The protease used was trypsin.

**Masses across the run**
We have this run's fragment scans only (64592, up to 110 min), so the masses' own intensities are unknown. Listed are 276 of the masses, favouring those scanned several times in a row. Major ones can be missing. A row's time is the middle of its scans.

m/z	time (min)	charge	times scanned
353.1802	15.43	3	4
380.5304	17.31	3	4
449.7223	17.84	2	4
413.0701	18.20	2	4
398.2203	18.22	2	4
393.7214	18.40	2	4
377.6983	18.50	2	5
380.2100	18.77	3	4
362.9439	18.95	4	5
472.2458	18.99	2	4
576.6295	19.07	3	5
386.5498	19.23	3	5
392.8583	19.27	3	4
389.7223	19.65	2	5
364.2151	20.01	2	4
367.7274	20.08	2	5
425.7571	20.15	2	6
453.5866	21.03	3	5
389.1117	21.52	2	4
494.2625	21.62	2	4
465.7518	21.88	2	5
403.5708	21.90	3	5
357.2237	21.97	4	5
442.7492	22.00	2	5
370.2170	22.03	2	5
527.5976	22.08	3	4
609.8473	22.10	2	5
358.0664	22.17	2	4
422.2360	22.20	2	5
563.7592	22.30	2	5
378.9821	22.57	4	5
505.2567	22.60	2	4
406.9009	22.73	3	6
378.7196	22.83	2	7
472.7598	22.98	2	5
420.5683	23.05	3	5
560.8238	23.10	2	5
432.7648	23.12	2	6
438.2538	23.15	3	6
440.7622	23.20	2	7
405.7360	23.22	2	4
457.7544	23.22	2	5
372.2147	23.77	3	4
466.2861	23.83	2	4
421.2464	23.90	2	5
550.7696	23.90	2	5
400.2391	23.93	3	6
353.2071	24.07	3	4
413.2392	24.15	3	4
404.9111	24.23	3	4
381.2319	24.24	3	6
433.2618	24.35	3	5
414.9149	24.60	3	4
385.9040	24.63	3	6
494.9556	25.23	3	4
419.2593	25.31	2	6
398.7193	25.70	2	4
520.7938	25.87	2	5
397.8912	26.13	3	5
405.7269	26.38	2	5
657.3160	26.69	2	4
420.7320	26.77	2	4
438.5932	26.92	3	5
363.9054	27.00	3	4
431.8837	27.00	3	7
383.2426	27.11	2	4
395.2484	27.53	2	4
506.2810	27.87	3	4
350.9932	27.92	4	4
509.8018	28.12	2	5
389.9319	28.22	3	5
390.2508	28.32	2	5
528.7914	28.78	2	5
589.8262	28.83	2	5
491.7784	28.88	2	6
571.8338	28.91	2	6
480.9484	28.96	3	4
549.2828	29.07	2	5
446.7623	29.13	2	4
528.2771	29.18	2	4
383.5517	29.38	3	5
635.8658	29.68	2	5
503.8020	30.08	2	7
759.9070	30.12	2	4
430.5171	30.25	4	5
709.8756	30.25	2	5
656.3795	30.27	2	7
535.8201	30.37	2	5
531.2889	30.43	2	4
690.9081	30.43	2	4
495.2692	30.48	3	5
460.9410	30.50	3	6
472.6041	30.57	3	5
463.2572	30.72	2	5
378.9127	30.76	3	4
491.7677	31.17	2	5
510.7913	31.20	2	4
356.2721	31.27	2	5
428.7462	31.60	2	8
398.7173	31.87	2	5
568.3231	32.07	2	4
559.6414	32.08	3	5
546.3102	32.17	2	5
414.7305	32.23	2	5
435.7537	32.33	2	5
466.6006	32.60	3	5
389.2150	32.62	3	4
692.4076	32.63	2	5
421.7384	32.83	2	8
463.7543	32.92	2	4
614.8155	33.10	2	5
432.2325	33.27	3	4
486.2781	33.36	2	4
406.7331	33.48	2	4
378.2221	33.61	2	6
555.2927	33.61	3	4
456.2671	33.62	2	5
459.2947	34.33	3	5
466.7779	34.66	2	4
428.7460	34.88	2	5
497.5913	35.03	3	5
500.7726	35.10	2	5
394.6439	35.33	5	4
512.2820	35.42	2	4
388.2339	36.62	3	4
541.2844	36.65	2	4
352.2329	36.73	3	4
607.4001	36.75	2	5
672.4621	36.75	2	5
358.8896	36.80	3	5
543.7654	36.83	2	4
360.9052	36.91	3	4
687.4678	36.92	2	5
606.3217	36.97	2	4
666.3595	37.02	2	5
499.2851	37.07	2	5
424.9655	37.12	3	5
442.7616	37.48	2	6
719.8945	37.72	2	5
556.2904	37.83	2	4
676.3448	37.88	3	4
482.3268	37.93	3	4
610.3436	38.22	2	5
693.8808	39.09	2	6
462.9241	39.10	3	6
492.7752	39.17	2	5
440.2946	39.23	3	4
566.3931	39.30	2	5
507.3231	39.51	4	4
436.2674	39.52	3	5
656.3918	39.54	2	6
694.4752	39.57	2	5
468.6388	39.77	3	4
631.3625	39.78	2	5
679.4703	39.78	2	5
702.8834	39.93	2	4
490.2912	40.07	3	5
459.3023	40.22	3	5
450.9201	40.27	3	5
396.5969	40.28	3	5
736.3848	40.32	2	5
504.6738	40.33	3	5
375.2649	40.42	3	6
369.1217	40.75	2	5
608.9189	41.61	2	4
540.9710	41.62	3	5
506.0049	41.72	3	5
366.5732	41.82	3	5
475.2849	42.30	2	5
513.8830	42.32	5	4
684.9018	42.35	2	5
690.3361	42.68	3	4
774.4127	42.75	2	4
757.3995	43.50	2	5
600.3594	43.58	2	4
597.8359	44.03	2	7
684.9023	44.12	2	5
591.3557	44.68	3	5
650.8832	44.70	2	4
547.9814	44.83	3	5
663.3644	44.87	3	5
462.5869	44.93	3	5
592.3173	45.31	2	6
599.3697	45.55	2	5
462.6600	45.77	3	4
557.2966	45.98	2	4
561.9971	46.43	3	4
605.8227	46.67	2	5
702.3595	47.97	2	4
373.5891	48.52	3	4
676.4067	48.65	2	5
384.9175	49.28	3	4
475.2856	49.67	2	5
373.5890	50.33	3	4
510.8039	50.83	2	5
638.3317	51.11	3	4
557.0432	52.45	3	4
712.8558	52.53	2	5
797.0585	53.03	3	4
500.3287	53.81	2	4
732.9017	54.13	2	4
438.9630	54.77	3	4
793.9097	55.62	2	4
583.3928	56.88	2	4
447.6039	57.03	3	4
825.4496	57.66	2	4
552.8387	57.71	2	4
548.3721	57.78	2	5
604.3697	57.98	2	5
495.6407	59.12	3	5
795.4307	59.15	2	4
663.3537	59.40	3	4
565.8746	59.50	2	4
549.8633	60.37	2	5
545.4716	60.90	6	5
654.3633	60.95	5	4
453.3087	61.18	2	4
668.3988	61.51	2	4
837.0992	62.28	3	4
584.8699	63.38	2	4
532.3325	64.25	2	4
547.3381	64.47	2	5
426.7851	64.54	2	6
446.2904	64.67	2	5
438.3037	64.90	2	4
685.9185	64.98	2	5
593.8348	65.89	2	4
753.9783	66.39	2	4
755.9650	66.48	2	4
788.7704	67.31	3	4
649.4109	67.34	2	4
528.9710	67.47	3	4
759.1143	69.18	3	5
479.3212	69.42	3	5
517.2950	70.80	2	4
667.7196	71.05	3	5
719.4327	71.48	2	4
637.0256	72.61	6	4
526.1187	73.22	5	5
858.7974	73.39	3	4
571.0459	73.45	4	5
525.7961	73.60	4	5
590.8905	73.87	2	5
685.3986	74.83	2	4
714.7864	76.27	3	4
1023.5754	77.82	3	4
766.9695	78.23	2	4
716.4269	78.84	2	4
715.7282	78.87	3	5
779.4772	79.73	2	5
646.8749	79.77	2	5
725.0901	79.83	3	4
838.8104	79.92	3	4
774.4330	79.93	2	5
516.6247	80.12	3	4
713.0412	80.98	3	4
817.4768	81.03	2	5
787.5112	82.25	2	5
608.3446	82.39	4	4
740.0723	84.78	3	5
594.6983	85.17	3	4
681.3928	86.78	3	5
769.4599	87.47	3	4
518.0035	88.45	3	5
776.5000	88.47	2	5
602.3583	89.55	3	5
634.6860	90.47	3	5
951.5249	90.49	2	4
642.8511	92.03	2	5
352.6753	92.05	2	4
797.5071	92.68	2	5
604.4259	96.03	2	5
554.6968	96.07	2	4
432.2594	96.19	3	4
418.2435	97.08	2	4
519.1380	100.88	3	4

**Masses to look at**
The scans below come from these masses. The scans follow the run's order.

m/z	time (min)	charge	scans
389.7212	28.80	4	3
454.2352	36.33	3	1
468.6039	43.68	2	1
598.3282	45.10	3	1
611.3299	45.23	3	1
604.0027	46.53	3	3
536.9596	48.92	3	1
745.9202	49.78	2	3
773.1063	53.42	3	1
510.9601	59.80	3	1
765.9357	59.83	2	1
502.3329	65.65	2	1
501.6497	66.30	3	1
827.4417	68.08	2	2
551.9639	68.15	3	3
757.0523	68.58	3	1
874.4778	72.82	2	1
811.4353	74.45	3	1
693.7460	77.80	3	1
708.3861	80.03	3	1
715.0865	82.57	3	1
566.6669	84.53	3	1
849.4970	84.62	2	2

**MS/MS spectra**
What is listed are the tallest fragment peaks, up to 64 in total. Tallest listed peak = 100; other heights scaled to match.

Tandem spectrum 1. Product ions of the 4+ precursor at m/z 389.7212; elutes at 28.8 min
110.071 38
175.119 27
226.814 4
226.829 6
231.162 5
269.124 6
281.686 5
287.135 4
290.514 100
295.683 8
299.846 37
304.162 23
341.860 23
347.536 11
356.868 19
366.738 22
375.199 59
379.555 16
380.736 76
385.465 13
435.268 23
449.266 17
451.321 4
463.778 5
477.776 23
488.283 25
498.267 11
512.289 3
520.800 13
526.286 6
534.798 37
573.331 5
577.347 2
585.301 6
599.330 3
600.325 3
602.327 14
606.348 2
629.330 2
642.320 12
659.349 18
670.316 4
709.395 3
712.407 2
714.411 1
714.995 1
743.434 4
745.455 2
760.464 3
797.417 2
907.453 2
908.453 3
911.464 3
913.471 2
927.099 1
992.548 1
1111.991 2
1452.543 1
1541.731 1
Possible sequences:
  [TMTpro]-REIGHGNLAER (99%)
Annotated peaks:
mz,ion
380.736,b4++
375.199,y3
110.071,H immonium
534.798,b7++
299.846,b5+++
175.119,y1
488.283,y4
477.776,b6++
304.162,y2
356.868,b7+++
659.349,y6
449.266,b5++
602.327,y5
385.465,precursor-NH3++++
642.320,y6-NH3
295.683,b2++
526.286,b7-NH3++
585.301,y5-NH3
231.162,b1++
573.331,b2-NH3
287.135,y2-NH3
743.434,b4-NH3
760.464,b4

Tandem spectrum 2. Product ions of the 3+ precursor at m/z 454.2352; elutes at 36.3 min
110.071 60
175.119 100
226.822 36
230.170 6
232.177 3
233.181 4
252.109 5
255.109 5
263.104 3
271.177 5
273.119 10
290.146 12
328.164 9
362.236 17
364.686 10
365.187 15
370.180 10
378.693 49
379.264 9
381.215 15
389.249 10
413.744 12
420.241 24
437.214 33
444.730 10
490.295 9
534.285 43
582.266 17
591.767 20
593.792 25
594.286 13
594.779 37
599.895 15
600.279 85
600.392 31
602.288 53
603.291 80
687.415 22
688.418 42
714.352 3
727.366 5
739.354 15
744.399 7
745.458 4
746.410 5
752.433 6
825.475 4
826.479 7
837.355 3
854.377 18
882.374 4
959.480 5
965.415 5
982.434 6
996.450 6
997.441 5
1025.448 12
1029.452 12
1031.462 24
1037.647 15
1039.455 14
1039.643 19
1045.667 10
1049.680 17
Possible sequences:
  [TMTpro]-GQDRYFDR (99%)
Annotated peaks:
mz,ion
175.119,y1
600.279,y4
378.693,y5++
437.214,y3
593.792,b7++
854.377,y6-NH3
582.266,y4-H2O
362.236,b1
381.215,b4++
739.354,y5-NH3
290.146,y2
370.180,y5-NH3++
273.119,y2-NH3
490.295,b2
744.399,b4-NH3
982.434,y7-NH3

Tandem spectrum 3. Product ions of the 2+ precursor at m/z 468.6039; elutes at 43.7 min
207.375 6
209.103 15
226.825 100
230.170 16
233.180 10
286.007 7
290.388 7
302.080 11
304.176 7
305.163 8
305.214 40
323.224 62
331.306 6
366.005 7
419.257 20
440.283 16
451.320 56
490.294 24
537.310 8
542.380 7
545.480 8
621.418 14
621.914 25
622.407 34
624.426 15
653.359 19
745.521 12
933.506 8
Possible sequences: unassigned

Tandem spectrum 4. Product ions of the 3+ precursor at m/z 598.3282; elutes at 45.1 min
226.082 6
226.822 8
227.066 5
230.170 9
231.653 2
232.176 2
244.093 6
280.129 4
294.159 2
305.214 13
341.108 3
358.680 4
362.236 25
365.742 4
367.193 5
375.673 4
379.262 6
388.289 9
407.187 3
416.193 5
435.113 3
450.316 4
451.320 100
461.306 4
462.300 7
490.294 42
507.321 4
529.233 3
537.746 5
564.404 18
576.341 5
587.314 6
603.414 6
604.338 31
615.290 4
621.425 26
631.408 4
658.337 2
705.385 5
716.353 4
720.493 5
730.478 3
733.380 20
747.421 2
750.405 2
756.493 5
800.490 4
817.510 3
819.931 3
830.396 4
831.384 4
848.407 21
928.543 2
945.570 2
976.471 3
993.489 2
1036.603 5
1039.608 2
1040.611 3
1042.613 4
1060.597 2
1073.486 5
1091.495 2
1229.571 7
Possible sequences:
  [TMTpro]-GQNEDQN[Ammonia-loss]VGIK[TMTpro] (75%)
  another sequence or form (25%)
Annotated peaks:
mz,ion
451.320,y1
490.294,b2
604.338,b3
621.425,y3
362.236,b1
848.407,b5
733.380,b4
564.404,y2
305.214,intact tag
1229.571,b9
462.300,a2
587.314,b3-NH3
603.414,y3-H2O
226.082,internal-QN[Ammonia-loss]
244.093,internal-NE
705.385,a4
576.341,a3
1073.486,b7
720.493,y4
831.384,b5-NH3
716.353,b4-NH3
830.396,b5-H2O
800.490,y5-NH3
817.510,y5
341.108,internal-DQN[Ammonia-loss]
976.471,b6
945.570,y6
928.543,y6-NH3
1060.597,y7

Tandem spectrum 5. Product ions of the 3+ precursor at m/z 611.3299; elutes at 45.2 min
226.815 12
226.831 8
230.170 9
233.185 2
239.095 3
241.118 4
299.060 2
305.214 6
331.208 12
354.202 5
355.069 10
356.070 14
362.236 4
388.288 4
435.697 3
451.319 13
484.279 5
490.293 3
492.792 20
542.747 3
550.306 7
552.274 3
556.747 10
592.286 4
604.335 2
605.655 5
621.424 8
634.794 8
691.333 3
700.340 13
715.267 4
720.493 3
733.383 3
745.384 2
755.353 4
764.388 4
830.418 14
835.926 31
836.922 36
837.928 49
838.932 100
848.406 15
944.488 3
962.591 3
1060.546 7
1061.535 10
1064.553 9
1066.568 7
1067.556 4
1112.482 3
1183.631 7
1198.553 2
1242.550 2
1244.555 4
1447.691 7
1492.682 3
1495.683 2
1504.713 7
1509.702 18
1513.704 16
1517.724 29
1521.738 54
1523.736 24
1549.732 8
Possible sequences:
  [TMTpro]-GQNEDQNVGIK[TMTpro] with a sodium ion in place of a proton (+21.982 Da); the site is not settled (40%)
  another sequence or form (60%)
Annotated peaks:
mz,ion
451.319,y1
621.424,y3
550.306,y7++
305.214,intact tag
605.655,precursor-NH3+++
362.236,b1
733.383,b4
962.591,y6
490.293,b2
720.493,y4
1112.482,b7
604.335,b3

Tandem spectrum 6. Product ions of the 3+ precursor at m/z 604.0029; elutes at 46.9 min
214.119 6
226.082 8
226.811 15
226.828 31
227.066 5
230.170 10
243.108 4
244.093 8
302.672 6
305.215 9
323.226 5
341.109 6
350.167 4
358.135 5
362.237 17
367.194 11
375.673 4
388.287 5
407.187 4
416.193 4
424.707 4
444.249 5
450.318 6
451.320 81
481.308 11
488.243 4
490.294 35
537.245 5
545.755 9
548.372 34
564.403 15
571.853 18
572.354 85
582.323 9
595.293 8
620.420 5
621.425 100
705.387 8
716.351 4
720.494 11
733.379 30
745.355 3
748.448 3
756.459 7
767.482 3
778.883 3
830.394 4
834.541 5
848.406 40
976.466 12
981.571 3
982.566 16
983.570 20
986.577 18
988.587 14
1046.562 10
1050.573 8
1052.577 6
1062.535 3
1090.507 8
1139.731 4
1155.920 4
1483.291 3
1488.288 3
Possible sequences:
  [TMTpro]-GQNEDQNVGIK[TMTpro] (99%)
Annotated peaks:
mz,ion
621.425,y3
451.320,y1
848.406,b5
490.294,b2
733.379,b4
362.237,b1
564.403,y2
976.466,b6
720.494,y4
305.215,intact tag
226.082,internal-NE-H2O
705.387,a4
1090.507,b7
244.093,internal-NE
214.119,internal-NV
358.135,internal-DQN
834.541,y5
243.108,internal-QN
716.351,b4-NH3
830.394,b5-H2O

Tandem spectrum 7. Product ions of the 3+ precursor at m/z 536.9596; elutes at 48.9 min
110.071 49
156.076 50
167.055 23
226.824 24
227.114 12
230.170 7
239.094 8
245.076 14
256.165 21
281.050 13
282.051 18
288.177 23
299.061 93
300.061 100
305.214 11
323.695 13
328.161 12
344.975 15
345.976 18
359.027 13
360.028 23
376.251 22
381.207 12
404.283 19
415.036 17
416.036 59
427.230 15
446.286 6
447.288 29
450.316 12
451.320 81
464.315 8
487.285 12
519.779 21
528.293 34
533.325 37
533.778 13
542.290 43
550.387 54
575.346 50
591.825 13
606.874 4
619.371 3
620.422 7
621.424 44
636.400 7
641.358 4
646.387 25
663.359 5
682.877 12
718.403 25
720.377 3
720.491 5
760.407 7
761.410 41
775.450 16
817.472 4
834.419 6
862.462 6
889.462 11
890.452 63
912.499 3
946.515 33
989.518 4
Possible sequences:
  [TMTpro]-VELENGHVVTAH (99%)
Annotated peaks:
mz,ion
156.076,y1
110.071,H immonium
542.290,b7++
533.325,b2
946.515,b6
404.283,b1
775.450,b4
427.230,y4
591.825,b8++
533.778,b7-NH3++
682.877,b10-H2O++
328.161,y3
227.114,y2
305.214,intact tag
834.419,y8
663.359,y6
641.358,b9++
720.377,y7

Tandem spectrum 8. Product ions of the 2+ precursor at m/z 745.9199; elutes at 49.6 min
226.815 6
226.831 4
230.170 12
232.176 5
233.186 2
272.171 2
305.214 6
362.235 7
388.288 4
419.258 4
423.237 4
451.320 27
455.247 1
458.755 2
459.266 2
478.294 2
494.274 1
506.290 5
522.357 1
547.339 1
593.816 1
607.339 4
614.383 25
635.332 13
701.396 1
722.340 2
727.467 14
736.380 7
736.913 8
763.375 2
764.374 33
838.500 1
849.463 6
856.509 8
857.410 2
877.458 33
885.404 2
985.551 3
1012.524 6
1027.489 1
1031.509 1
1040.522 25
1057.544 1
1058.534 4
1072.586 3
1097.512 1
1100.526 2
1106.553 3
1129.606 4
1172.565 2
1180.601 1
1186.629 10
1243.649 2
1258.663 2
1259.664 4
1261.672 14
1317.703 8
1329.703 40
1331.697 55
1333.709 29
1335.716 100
Possible sequences:
  [TMTpro]-GGSEELYK[TMTpro] (99%)
Annotated peaks:
mz,ion
764.374,b5
877.458,b6
451.320,y1
1040.522,b7
614.383,y2
727.467,y3
635.332,b4
856.509,y4
736.913,precursor-H2O++
362.235,b1
736.380,a5
305.214,intact tag
849.463,a6
1012.524,a7
506.290,b3
1129.606,y7
607.339,a4
419.258,b2
985.551,y5
1072.586,y6
478.294,a3
838.500,y4-H2O

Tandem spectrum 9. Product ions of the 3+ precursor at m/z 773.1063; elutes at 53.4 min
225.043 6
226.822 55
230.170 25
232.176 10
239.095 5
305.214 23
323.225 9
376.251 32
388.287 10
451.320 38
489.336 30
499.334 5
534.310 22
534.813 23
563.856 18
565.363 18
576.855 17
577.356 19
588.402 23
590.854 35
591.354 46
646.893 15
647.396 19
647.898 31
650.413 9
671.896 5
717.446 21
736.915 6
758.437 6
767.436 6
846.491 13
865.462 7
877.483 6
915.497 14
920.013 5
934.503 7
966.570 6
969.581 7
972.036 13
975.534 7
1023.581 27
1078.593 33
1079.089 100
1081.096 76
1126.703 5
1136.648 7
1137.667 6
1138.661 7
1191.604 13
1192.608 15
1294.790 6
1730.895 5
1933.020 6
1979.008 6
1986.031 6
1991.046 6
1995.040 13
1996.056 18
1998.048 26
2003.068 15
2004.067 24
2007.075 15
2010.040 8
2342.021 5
Possible sequences:
  [TMTpro]-ALVEEETDEK[TMTpro]NK[TMTpro] (99%)
Annotated peaks:
mz,ion
451.320,y1
376.251,b1
489.336,b2
305.214,intact tag
588.402,b3
717.446,b4
565.363,y2
563.856,y4++
1192.608,b8 isotope
1191.604,b8
846.491,b5
865.462,y9++
975.534,b6
767.436,precursor-NH3+++
671.896,y6++
499.334,y3++
1126.703,y4

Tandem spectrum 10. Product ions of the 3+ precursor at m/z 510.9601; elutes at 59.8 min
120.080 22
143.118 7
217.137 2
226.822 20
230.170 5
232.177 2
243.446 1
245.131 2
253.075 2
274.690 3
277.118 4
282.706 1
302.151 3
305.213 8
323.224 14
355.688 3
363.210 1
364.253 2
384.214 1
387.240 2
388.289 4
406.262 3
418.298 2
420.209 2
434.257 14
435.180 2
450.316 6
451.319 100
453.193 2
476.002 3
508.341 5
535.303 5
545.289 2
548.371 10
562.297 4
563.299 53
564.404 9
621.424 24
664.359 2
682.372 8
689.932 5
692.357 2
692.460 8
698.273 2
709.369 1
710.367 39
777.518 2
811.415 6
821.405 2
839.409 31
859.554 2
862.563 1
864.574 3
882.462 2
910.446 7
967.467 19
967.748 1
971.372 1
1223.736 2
Possible sequences:
  [TMTpro]-EEFEAGIK[TMTpro] (99%)
Annotated peaks:
mz,ion
451.319,y1
563.299,b2
710.367,b3
839.409,b4
621.424,y3
120.080,F immonium
967.467,b6
434.257,b1
564.404,y2
305.213,intact tag
682.372,a3
692.460,y4
910.446,b5
811.415,a4
535.303,a2
277.118,internal-EF
406.262,a1
545.289,b2-H2O
692.357,b3-H2O
821.405,b4-H2O
282.706,y2++

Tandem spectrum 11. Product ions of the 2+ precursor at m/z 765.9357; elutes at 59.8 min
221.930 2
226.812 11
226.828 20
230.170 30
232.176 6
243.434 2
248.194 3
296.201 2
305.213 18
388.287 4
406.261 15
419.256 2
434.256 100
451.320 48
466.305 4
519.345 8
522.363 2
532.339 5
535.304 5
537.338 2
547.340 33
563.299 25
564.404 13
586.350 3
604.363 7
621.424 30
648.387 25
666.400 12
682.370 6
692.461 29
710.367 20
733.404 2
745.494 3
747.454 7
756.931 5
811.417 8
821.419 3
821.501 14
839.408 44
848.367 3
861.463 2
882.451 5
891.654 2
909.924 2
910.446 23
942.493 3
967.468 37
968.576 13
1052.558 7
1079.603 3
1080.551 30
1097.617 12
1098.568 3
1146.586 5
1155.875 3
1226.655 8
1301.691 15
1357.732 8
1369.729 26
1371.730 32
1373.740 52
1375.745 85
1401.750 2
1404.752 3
Same neutral mass as scan 10, in a different charge state and at about the same time. The peaks in common include that scan's b3, b4, b5, b6, y1, y2, y3 and y4.
Possible sequences:
  [TMTpro]-EEFEAGIK[TMTpro] (99%)
Annotated peaks:
mz,ion
434.256,b1
451.320,y1
839.408,b4
967.468,b6
1080.551,b7
621.424,y3
692.461,y4
563.299,b2
910.446,b5
710.367,b3
305.213,intact tag
406.261,a1
821.501,y5
564.404,y2
968.576,y6
1097.617,y7
811.417,a4
1052.558,a7
682.370,a3
535.304,a2
756.931,precursor-H2O++
882.451,a5
1079.603,y7-H2O

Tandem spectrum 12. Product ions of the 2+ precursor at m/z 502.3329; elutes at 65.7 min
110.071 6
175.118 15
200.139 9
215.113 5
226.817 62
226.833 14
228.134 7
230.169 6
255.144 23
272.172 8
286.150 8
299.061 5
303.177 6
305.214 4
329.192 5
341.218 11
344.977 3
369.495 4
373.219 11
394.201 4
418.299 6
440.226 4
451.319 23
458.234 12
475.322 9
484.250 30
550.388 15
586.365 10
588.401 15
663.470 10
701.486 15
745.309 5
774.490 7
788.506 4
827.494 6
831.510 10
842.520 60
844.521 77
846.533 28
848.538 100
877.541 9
Possible sequences:
  [TMTpro]-IGLLAGR (90%)
Annotated peaks:
mz,ion
175.118,y1
588.401,b3
701.486,b4
586.365,y6
475.322,b2
286.150,y3-NH3
418.299,b1
303.177,y3
215.113,y2-NH3
305.214,intact tag

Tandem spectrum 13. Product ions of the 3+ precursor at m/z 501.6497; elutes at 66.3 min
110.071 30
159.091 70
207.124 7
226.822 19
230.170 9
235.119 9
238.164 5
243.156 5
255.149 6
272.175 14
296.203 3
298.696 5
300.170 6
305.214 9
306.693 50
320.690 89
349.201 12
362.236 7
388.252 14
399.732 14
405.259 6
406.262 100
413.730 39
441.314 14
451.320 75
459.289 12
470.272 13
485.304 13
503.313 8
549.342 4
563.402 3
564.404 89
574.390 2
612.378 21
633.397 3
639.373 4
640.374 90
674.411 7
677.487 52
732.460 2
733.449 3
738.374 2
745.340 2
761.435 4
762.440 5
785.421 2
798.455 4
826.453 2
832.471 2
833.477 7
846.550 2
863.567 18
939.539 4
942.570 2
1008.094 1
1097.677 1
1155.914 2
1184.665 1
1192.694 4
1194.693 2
Possible sequences:
  [TMTpro]-TPHWLIK[TMTpro] (99%)
Annotated peaks:
mz,ion
406.262,b1
640.374,b3
320.690,b3++
564.404,y2
451.320,y1
159.091,W immonium
677.487,y3
413.730,b4++
110.071,H immonium
612.378,a3
863.567,y4
272.175,internal-WL-CO
485.304,b2-H2O
470.272,b5++
305.214,intact tag
235.119,internal-PH
503.313,b2
207.124,internal-PH-CO
300.170,internal-WL
939.539,b5
549.342,y6++
798.455,a4
826.453,b4
1097.677,y6

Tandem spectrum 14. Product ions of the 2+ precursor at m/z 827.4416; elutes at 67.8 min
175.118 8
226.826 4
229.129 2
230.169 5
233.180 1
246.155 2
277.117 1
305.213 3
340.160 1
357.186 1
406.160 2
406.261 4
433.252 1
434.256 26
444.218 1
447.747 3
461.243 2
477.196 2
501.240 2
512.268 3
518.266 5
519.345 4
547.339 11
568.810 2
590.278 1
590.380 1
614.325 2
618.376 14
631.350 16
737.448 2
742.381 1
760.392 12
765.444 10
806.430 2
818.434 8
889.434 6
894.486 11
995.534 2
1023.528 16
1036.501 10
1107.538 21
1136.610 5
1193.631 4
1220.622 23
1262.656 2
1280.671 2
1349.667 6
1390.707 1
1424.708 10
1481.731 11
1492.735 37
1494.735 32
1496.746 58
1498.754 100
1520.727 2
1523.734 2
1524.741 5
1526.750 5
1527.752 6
Possible sequences:
  [TMTpro]-EIAFEELGSQAR (99%)
Annotated peaks:
mz,ion
434.256,b1
1220.622,y11
1107.538,y10
1023.528,b6
631.350,y6
618.376,b3
760.392,y7
547.339,b2
894.486,b5
1036.501,y9
765.444,b4
818.434,precursor-H2O++
175.118,y1
889.434,y8
518.266,y5
1136.610,b7
406.261,a1
1193.631,b8
519.345,a2
305.213,intact tag
246.155,y2
461.243,y4
614.325,y6-NH3
1280.671,b9
229.129,y2-NH3
406.160,internal-FEE
737.448,a4
995.534,a6
501.240,y5-NH3
1262.656,b9-H2O
477.196,internal-AFEE
357.186,y3-NH3
277.117,internal-FE
444.218,y4-NH3
1390.707,b10-H2O
742.381,y7-H2O
590.380,a3

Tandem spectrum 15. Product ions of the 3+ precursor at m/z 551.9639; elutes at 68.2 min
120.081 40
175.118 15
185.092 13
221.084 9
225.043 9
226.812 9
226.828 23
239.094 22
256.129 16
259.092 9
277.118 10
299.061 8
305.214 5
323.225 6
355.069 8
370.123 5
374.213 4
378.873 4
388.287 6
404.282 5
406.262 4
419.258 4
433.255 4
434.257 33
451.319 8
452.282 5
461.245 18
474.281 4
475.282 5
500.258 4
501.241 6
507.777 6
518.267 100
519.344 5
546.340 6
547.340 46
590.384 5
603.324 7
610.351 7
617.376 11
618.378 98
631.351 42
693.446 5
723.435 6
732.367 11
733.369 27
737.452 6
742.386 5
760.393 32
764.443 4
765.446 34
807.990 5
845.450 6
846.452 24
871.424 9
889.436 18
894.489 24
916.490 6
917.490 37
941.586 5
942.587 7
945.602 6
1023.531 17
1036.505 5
The same neutral mass as scan 14, in a different charge state and at about the same time. Recurring here: that scan's b6, y1, y4, y5, y6, y7, y8 and y9.
Possible sequences:
  [TMTpro]-EIAFEELGSQAR (99%)
Annotated peaks:
mz,ion
518.267,y5
618.378,b3
547.340,b2
631.351,y6
120.081,F immonium
765.446,b4
434.257,b1
760.393,y7
894.489,b5
461.245,y4
889.436,y8
1023.531,b6
175.118,y1
277.118,internal-FE
259.092,internal-EE
871.424,y8-H2O
737.452,a4
501.241,y5-NH3
519.344,a2
742.386,y7-H2O
305.214,intact tag
590.384,a3
1036.505,y9
500.258,y5-H2O
406.262,a1
374.213,y3

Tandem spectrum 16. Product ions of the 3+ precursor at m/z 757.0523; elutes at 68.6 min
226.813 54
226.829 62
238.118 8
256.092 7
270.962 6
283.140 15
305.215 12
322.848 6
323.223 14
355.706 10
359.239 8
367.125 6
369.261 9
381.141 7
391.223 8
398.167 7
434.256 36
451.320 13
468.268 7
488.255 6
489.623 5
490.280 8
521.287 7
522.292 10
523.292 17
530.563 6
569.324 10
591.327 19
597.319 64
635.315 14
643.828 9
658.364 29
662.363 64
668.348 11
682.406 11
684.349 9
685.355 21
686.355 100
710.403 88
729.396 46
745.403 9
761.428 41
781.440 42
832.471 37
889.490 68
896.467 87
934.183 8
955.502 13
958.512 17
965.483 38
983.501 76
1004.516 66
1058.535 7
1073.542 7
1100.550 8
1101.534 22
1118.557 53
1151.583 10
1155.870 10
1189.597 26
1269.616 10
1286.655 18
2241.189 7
Possible sequences:
  [TMTpro]-EYLADSPANN[Deamidated]GAVATMAIR (99%)
Annotated peaks:
mz,ion
710.403,b3
896.467,b5
983.501,b6
889.490,y9
1004.516,y10
662.363,y6
597.319,b2
1118.557,y11
781.440,b4
761.428,y7
965.483,b6-H2O
832.471,y8
434.256,b1
1189.597,y12
1101.534,y11-NH3
591.327,y5
1286.655,y13
283.140,internal-PAN
635.315,y13-NH3++
955.502,a6
305.215,intact tag
682.406,a3
1269.616,y13-NH3
569.324,a2
1151.583,b8
643.828,y13++
1100.550,y11-H2O
490.280,y4
359.239,y3
398.167,internal-PANN[Deamidated]

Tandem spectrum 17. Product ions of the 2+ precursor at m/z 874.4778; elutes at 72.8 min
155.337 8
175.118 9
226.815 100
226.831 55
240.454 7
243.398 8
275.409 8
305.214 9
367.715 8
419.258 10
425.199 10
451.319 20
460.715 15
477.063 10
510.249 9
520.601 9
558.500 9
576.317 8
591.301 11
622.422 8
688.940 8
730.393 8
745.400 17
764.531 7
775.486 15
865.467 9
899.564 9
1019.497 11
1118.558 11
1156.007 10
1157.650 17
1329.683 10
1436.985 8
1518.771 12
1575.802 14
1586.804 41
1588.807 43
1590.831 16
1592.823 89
Possible sequences:
  [TMTpro]-NGDEEAVVLGAITR (90%)
Annotated peaks:
mz,ion
1157.650,y11
1019.497,b7
591.301,b3
1118.558,b8
1329.683,y13
419.258,b1
305.214,intact tag
865.467,precursor-H2O++
175.118,y1
899.564,y9

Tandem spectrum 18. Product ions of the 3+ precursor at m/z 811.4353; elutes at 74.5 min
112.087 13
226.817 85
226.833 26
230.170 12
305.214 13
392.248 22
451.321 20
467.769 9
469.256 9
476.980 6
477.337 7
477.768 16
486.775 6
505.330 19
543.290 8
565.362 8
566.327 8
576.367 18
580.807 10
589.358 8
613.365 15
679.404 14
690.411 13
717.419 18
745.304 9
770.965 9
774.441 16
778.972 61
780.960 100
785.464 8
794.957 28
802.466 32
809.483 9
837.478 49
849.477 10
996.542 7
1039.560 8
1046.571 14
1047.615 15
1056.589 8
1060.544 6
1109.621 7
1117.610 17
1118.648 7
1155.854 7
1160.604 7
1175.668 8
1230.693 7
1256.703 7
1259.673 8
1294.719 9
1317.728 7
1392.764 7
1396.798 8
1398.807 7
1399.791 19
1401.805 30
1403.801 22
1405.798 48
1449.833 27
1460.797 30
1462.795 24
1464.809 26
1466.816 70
Possible sequences:
  [TMTpro]-GINQGPTMGVIFSM[Oxidation]NNK[TMTpro] (90%)
Annotated peaks:
mz,ion
451.321,y1
717.419,b4
774.441,b5
679.404,y3
305.214,intact tag
849.477,y5-CH4SO
1259.673,b10
565.362,y2
589.358,b3
1160.604,b9
1109.621,y7-CH4SO
996.542,y6-CH4SO
1060.544,y6

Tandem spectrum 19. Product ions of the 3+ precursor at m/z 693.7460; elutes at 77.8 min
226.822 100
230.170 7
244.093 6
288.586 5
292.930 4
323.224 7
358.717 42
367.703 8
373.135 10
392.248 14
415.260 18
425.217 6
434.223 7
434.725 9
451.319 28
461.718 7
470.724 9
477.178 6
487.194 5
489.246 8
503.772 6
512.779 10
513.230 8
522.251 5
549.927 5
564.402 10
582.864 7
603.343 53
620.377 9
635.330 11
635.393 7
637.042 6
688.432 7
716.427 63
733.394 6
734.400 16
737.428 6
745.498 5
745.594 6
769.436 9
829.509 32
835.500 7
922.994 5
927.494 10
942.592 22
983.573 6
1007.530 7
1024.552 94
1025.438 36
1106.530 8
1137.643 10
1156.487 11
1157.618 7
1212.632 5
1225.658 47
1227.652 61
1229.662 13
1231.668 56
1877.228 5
Possible sequences:
  [TMTpro]-SPNILLIPGTSSVAHLR (99%)
Annotated peaks:
mz,ion
1024.552,y10
716.427,b4
603.343,b3
829.509,b5
942.592,b6
392.248,b1
1137.643,y11
512.779,y10++
927.494,y9
769.436,y7
688.432,a4
835.500,y16-H2O++
1007.530,y10-NH3
503.772,y10-H2O++

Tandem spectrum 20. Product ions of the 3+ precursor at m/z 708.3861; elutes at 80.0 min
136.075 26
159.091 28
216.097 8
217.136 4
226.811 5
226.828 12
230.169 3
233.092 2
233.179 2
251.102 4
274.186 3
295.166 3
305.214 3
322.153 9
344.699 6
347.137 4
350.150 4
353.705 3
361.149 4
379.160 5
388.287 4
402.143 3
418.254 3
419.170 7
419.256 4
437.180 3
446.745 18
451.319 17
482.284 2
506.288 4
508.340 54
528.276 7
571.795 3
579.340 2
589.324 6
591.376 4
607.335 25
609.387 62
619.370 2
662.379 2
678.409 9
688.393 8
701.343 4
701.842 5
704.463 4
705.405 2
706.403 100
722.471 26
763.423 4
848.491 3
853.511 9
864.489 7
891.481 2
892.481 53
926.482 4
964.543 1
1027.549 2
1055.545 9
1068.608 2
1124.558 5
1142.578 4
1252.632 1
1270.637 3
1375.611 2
Possible sequences:
  [TMTpro]-NSTVWYSQMLTGK[TMTpro] (99%)
Annotated peaks:
mz,ion
706.403,b4
609.387,y3
508.340,y2
892.481,b5
159.091,W immonium
722.471,y4
136.075,Y immonium
607.335,b3
451.319,y1
1055.545,b6
322.153,internal-WY-CO
678.409,a4
853.511,y5
216.097,internal-SQ
688.393,b4-H2O
864.489,a5
419.170,internal-WYS-H2O
589.324,b3-H2O
379.160,internal-YSQ
1124.558,b7-H2O
251.102,internal-YS
350.150,internal-WY
1142.578,b7
419.256,b1
704.463,y4-H2O
347.137,internal-SQM
506.288,b2
361.149,internal-YSQ-H2O
591.376,y3-H2O
305.214,intact tag
1270.637,b8
437.180,internal-WYS
418.254,y5-H2O++
579.340,a3
1068.608,y7
233.092,internal-YS-H2O
482.284,y6-H2O++
1027.549,a6
1252.632,b8-H2O
964.543,y6-NH3

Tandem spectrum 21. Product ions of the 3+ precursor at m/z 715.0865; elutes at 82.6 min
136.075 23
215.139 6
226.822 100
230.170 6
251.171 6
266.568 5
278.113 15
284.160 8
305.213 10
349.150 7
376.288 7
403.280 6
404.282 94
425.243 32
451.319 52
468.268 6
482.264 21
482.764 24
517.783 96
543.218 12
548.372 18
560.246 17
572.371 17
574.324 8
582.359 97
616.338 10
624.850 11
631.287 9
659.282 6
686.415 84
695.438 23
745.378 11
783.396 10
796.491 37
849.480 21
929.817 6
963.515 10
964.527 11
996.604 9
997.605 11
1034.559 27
Possible sequences:
  [TMTpro]-VPANYNAITVTIMK[TMTpro] (99%)
Annotated peaks:
mz,ion
582.359,y2
404.282,b1
686.415,b4
451.319,y1
796.491,y4
1034.559,b7
136.075,Y immonium
695.438,y3
849.480,b5
572.371,b3
560.246,internal-PANYN
278.113,internal-NY
997.605,y6 isotope
963.515,b6
305.213,intact tag
996.604,y6
376.288,a1
349.150,internal-ANY
215.139,internal-IT

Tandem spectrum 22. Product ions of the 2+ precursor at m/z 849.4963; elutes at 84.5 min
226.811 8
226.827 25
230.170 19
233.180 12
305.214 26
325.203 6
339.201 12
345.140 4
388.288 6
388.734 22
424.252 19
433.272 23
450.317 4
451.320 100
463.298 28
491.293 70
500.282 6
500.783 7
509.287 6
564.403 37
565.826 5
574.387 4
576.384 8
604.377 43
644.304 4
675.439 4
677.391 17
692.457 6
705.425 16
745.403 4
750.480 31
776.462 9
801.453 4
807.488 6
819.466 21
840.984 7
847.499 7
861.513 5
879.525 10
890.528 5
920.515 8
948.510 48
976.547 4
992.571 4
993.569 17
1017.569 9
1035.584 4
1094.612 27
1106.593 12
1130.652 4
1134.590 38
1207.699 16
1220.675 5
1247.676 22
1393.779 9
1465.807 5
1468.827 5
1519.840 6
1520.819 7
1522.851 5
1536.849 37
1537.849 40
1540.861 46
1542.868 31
Possible sequences:
  [TMTpro]-WITNEWIK[TMTpro] (99%)
Annotated peaks:
mz,ion
451.320,y1
491.293,b1
948.510,b5
604.377,b2
1134.590,b6
564.403,y2
750.480,y3
463.298,a1
1094.612,y6
305.214,intact tag
1247.676,b7
819.466,b4
993.569,y5
705.425,b3
1207.699,y7
1106.593,a6
879.525,y4
576.384,a2
920.515,a5
840.984,precursor-NH3++
861.513,y4-H2O
801.453,b4-H2O
345.140,internal-TNE
976.547,y5-NH3

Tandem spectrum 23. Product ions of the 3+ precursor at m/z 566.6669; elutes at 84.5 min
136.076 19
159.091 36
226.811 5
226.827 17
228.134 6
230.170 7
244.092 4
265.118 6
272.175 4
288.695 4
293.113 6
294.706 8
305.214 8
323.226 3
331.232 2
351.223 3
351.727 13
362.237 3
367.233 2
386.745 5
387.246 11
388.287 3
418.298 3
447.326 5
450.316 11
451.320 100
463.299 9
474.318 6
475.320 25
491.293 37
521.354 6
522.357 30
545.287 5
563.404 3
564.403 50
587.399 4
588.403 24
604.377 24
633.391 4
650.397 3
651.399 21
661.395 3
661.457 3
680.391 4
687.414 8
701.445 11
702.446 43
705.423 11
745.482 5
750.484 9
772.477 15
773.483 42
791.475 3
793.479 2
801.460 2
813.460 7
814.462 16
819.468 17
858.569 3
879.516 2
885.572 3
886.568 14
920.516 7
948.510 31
Same neutral mass as scan 22, at another charge and at about the same time. The peaks in common include that scan's b1, b2, b3, b4, b5, y1, y2 and y3.
Possible sequences:
  [TMTpro]-WITNEWIK[TMTpro] (99%)
Annotated peaks:
mz,ion
451.320,y1
564.403,y2
491.293,b1
159.091,W immonium
948.510,b5
604.377,b2
819.468,b4
705.423,b3
750.484,y3
463.299,a1
687.414,b3-H2O
305.214,intact tag
920.516,a5
244.092,internal-NE
791.475,a4
367.233,y3-NH3++
801.460,b4-H2O
Probably mixed in: [TMTpro]-GILNALYEAK[TMTpro], 3+, precursor 567.35. Ions: b2 475.320, y2 522.357, b3 588.403, y3 651.399, b4 702.446, b5 773.483, y4 814.462, b6 886.568

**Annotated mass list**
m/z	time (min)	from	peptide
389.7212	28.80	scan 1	[TMTpro]-REIGHGNLAER
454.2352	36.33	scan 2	[TMTpro]-GQDRYFDR
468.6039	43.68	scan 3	not assigned
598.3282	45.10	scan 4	[TMTpro]-GQNEDQN[Ammonia-loss]VGIK[TMTpro] (uncertain)
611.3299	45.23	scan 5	[TMTpro]-GQNEDQNVGIK[TMTpro], carrying a sodium ion in place of a proton (+21.982 Da) at an undetermined site (only a guess)
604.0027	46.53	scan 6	[TMTpro]-GQNEDQNVGIK[TMTpro]
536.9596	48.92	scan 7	[TMTpro]-VELENGHVVTAH
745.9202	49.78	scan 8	[TMTpro]-GGSEELYK[TMTpro]
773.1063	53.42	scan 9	[TMTpro]-ALVEEETDEK[TMTpro]NK[TMTpro]
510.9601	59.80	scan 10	[TMTpro]-EEFEAGIK[TMTpro]
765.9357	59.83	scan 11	[TMTpro]-EEFEAGIK[TMTpro]
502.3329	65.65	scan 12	[TMTpro]-IGLLAGR
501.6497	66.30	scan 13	[TMTpro]-TPHWLIK[TMTpro]
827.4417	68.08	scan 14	[TMTpro]-EIAFEELGSQAR
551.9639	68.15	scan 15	[TMTpro]-EIAFEELGSQAR
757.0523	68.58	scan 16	[TMTpro]-EYLADSPANN[Deamidated]GAVATMAIR
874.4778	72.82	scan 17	[TMTpro]-NGDEEAVVLGAITR
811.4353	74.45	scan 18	[TMTpro]-GINQGPTMGVIFSM[Oxidation]NNK[TMTpro]
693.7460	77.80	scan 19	[TMTpro]-SPNILLIPGTSSVAHLR
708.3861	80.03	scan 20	[TMTpro]-NSTVWYSQMLTGK[TMTpro]
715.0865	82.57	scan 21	[TMTpro]-VPANYNAITVTIMK[TMTpro]
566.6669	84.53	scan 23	[TMTpro]-WITNEWIK[TMTpro]
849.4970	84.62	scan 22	[TMTpro]-WITNEWIK[TMTpro]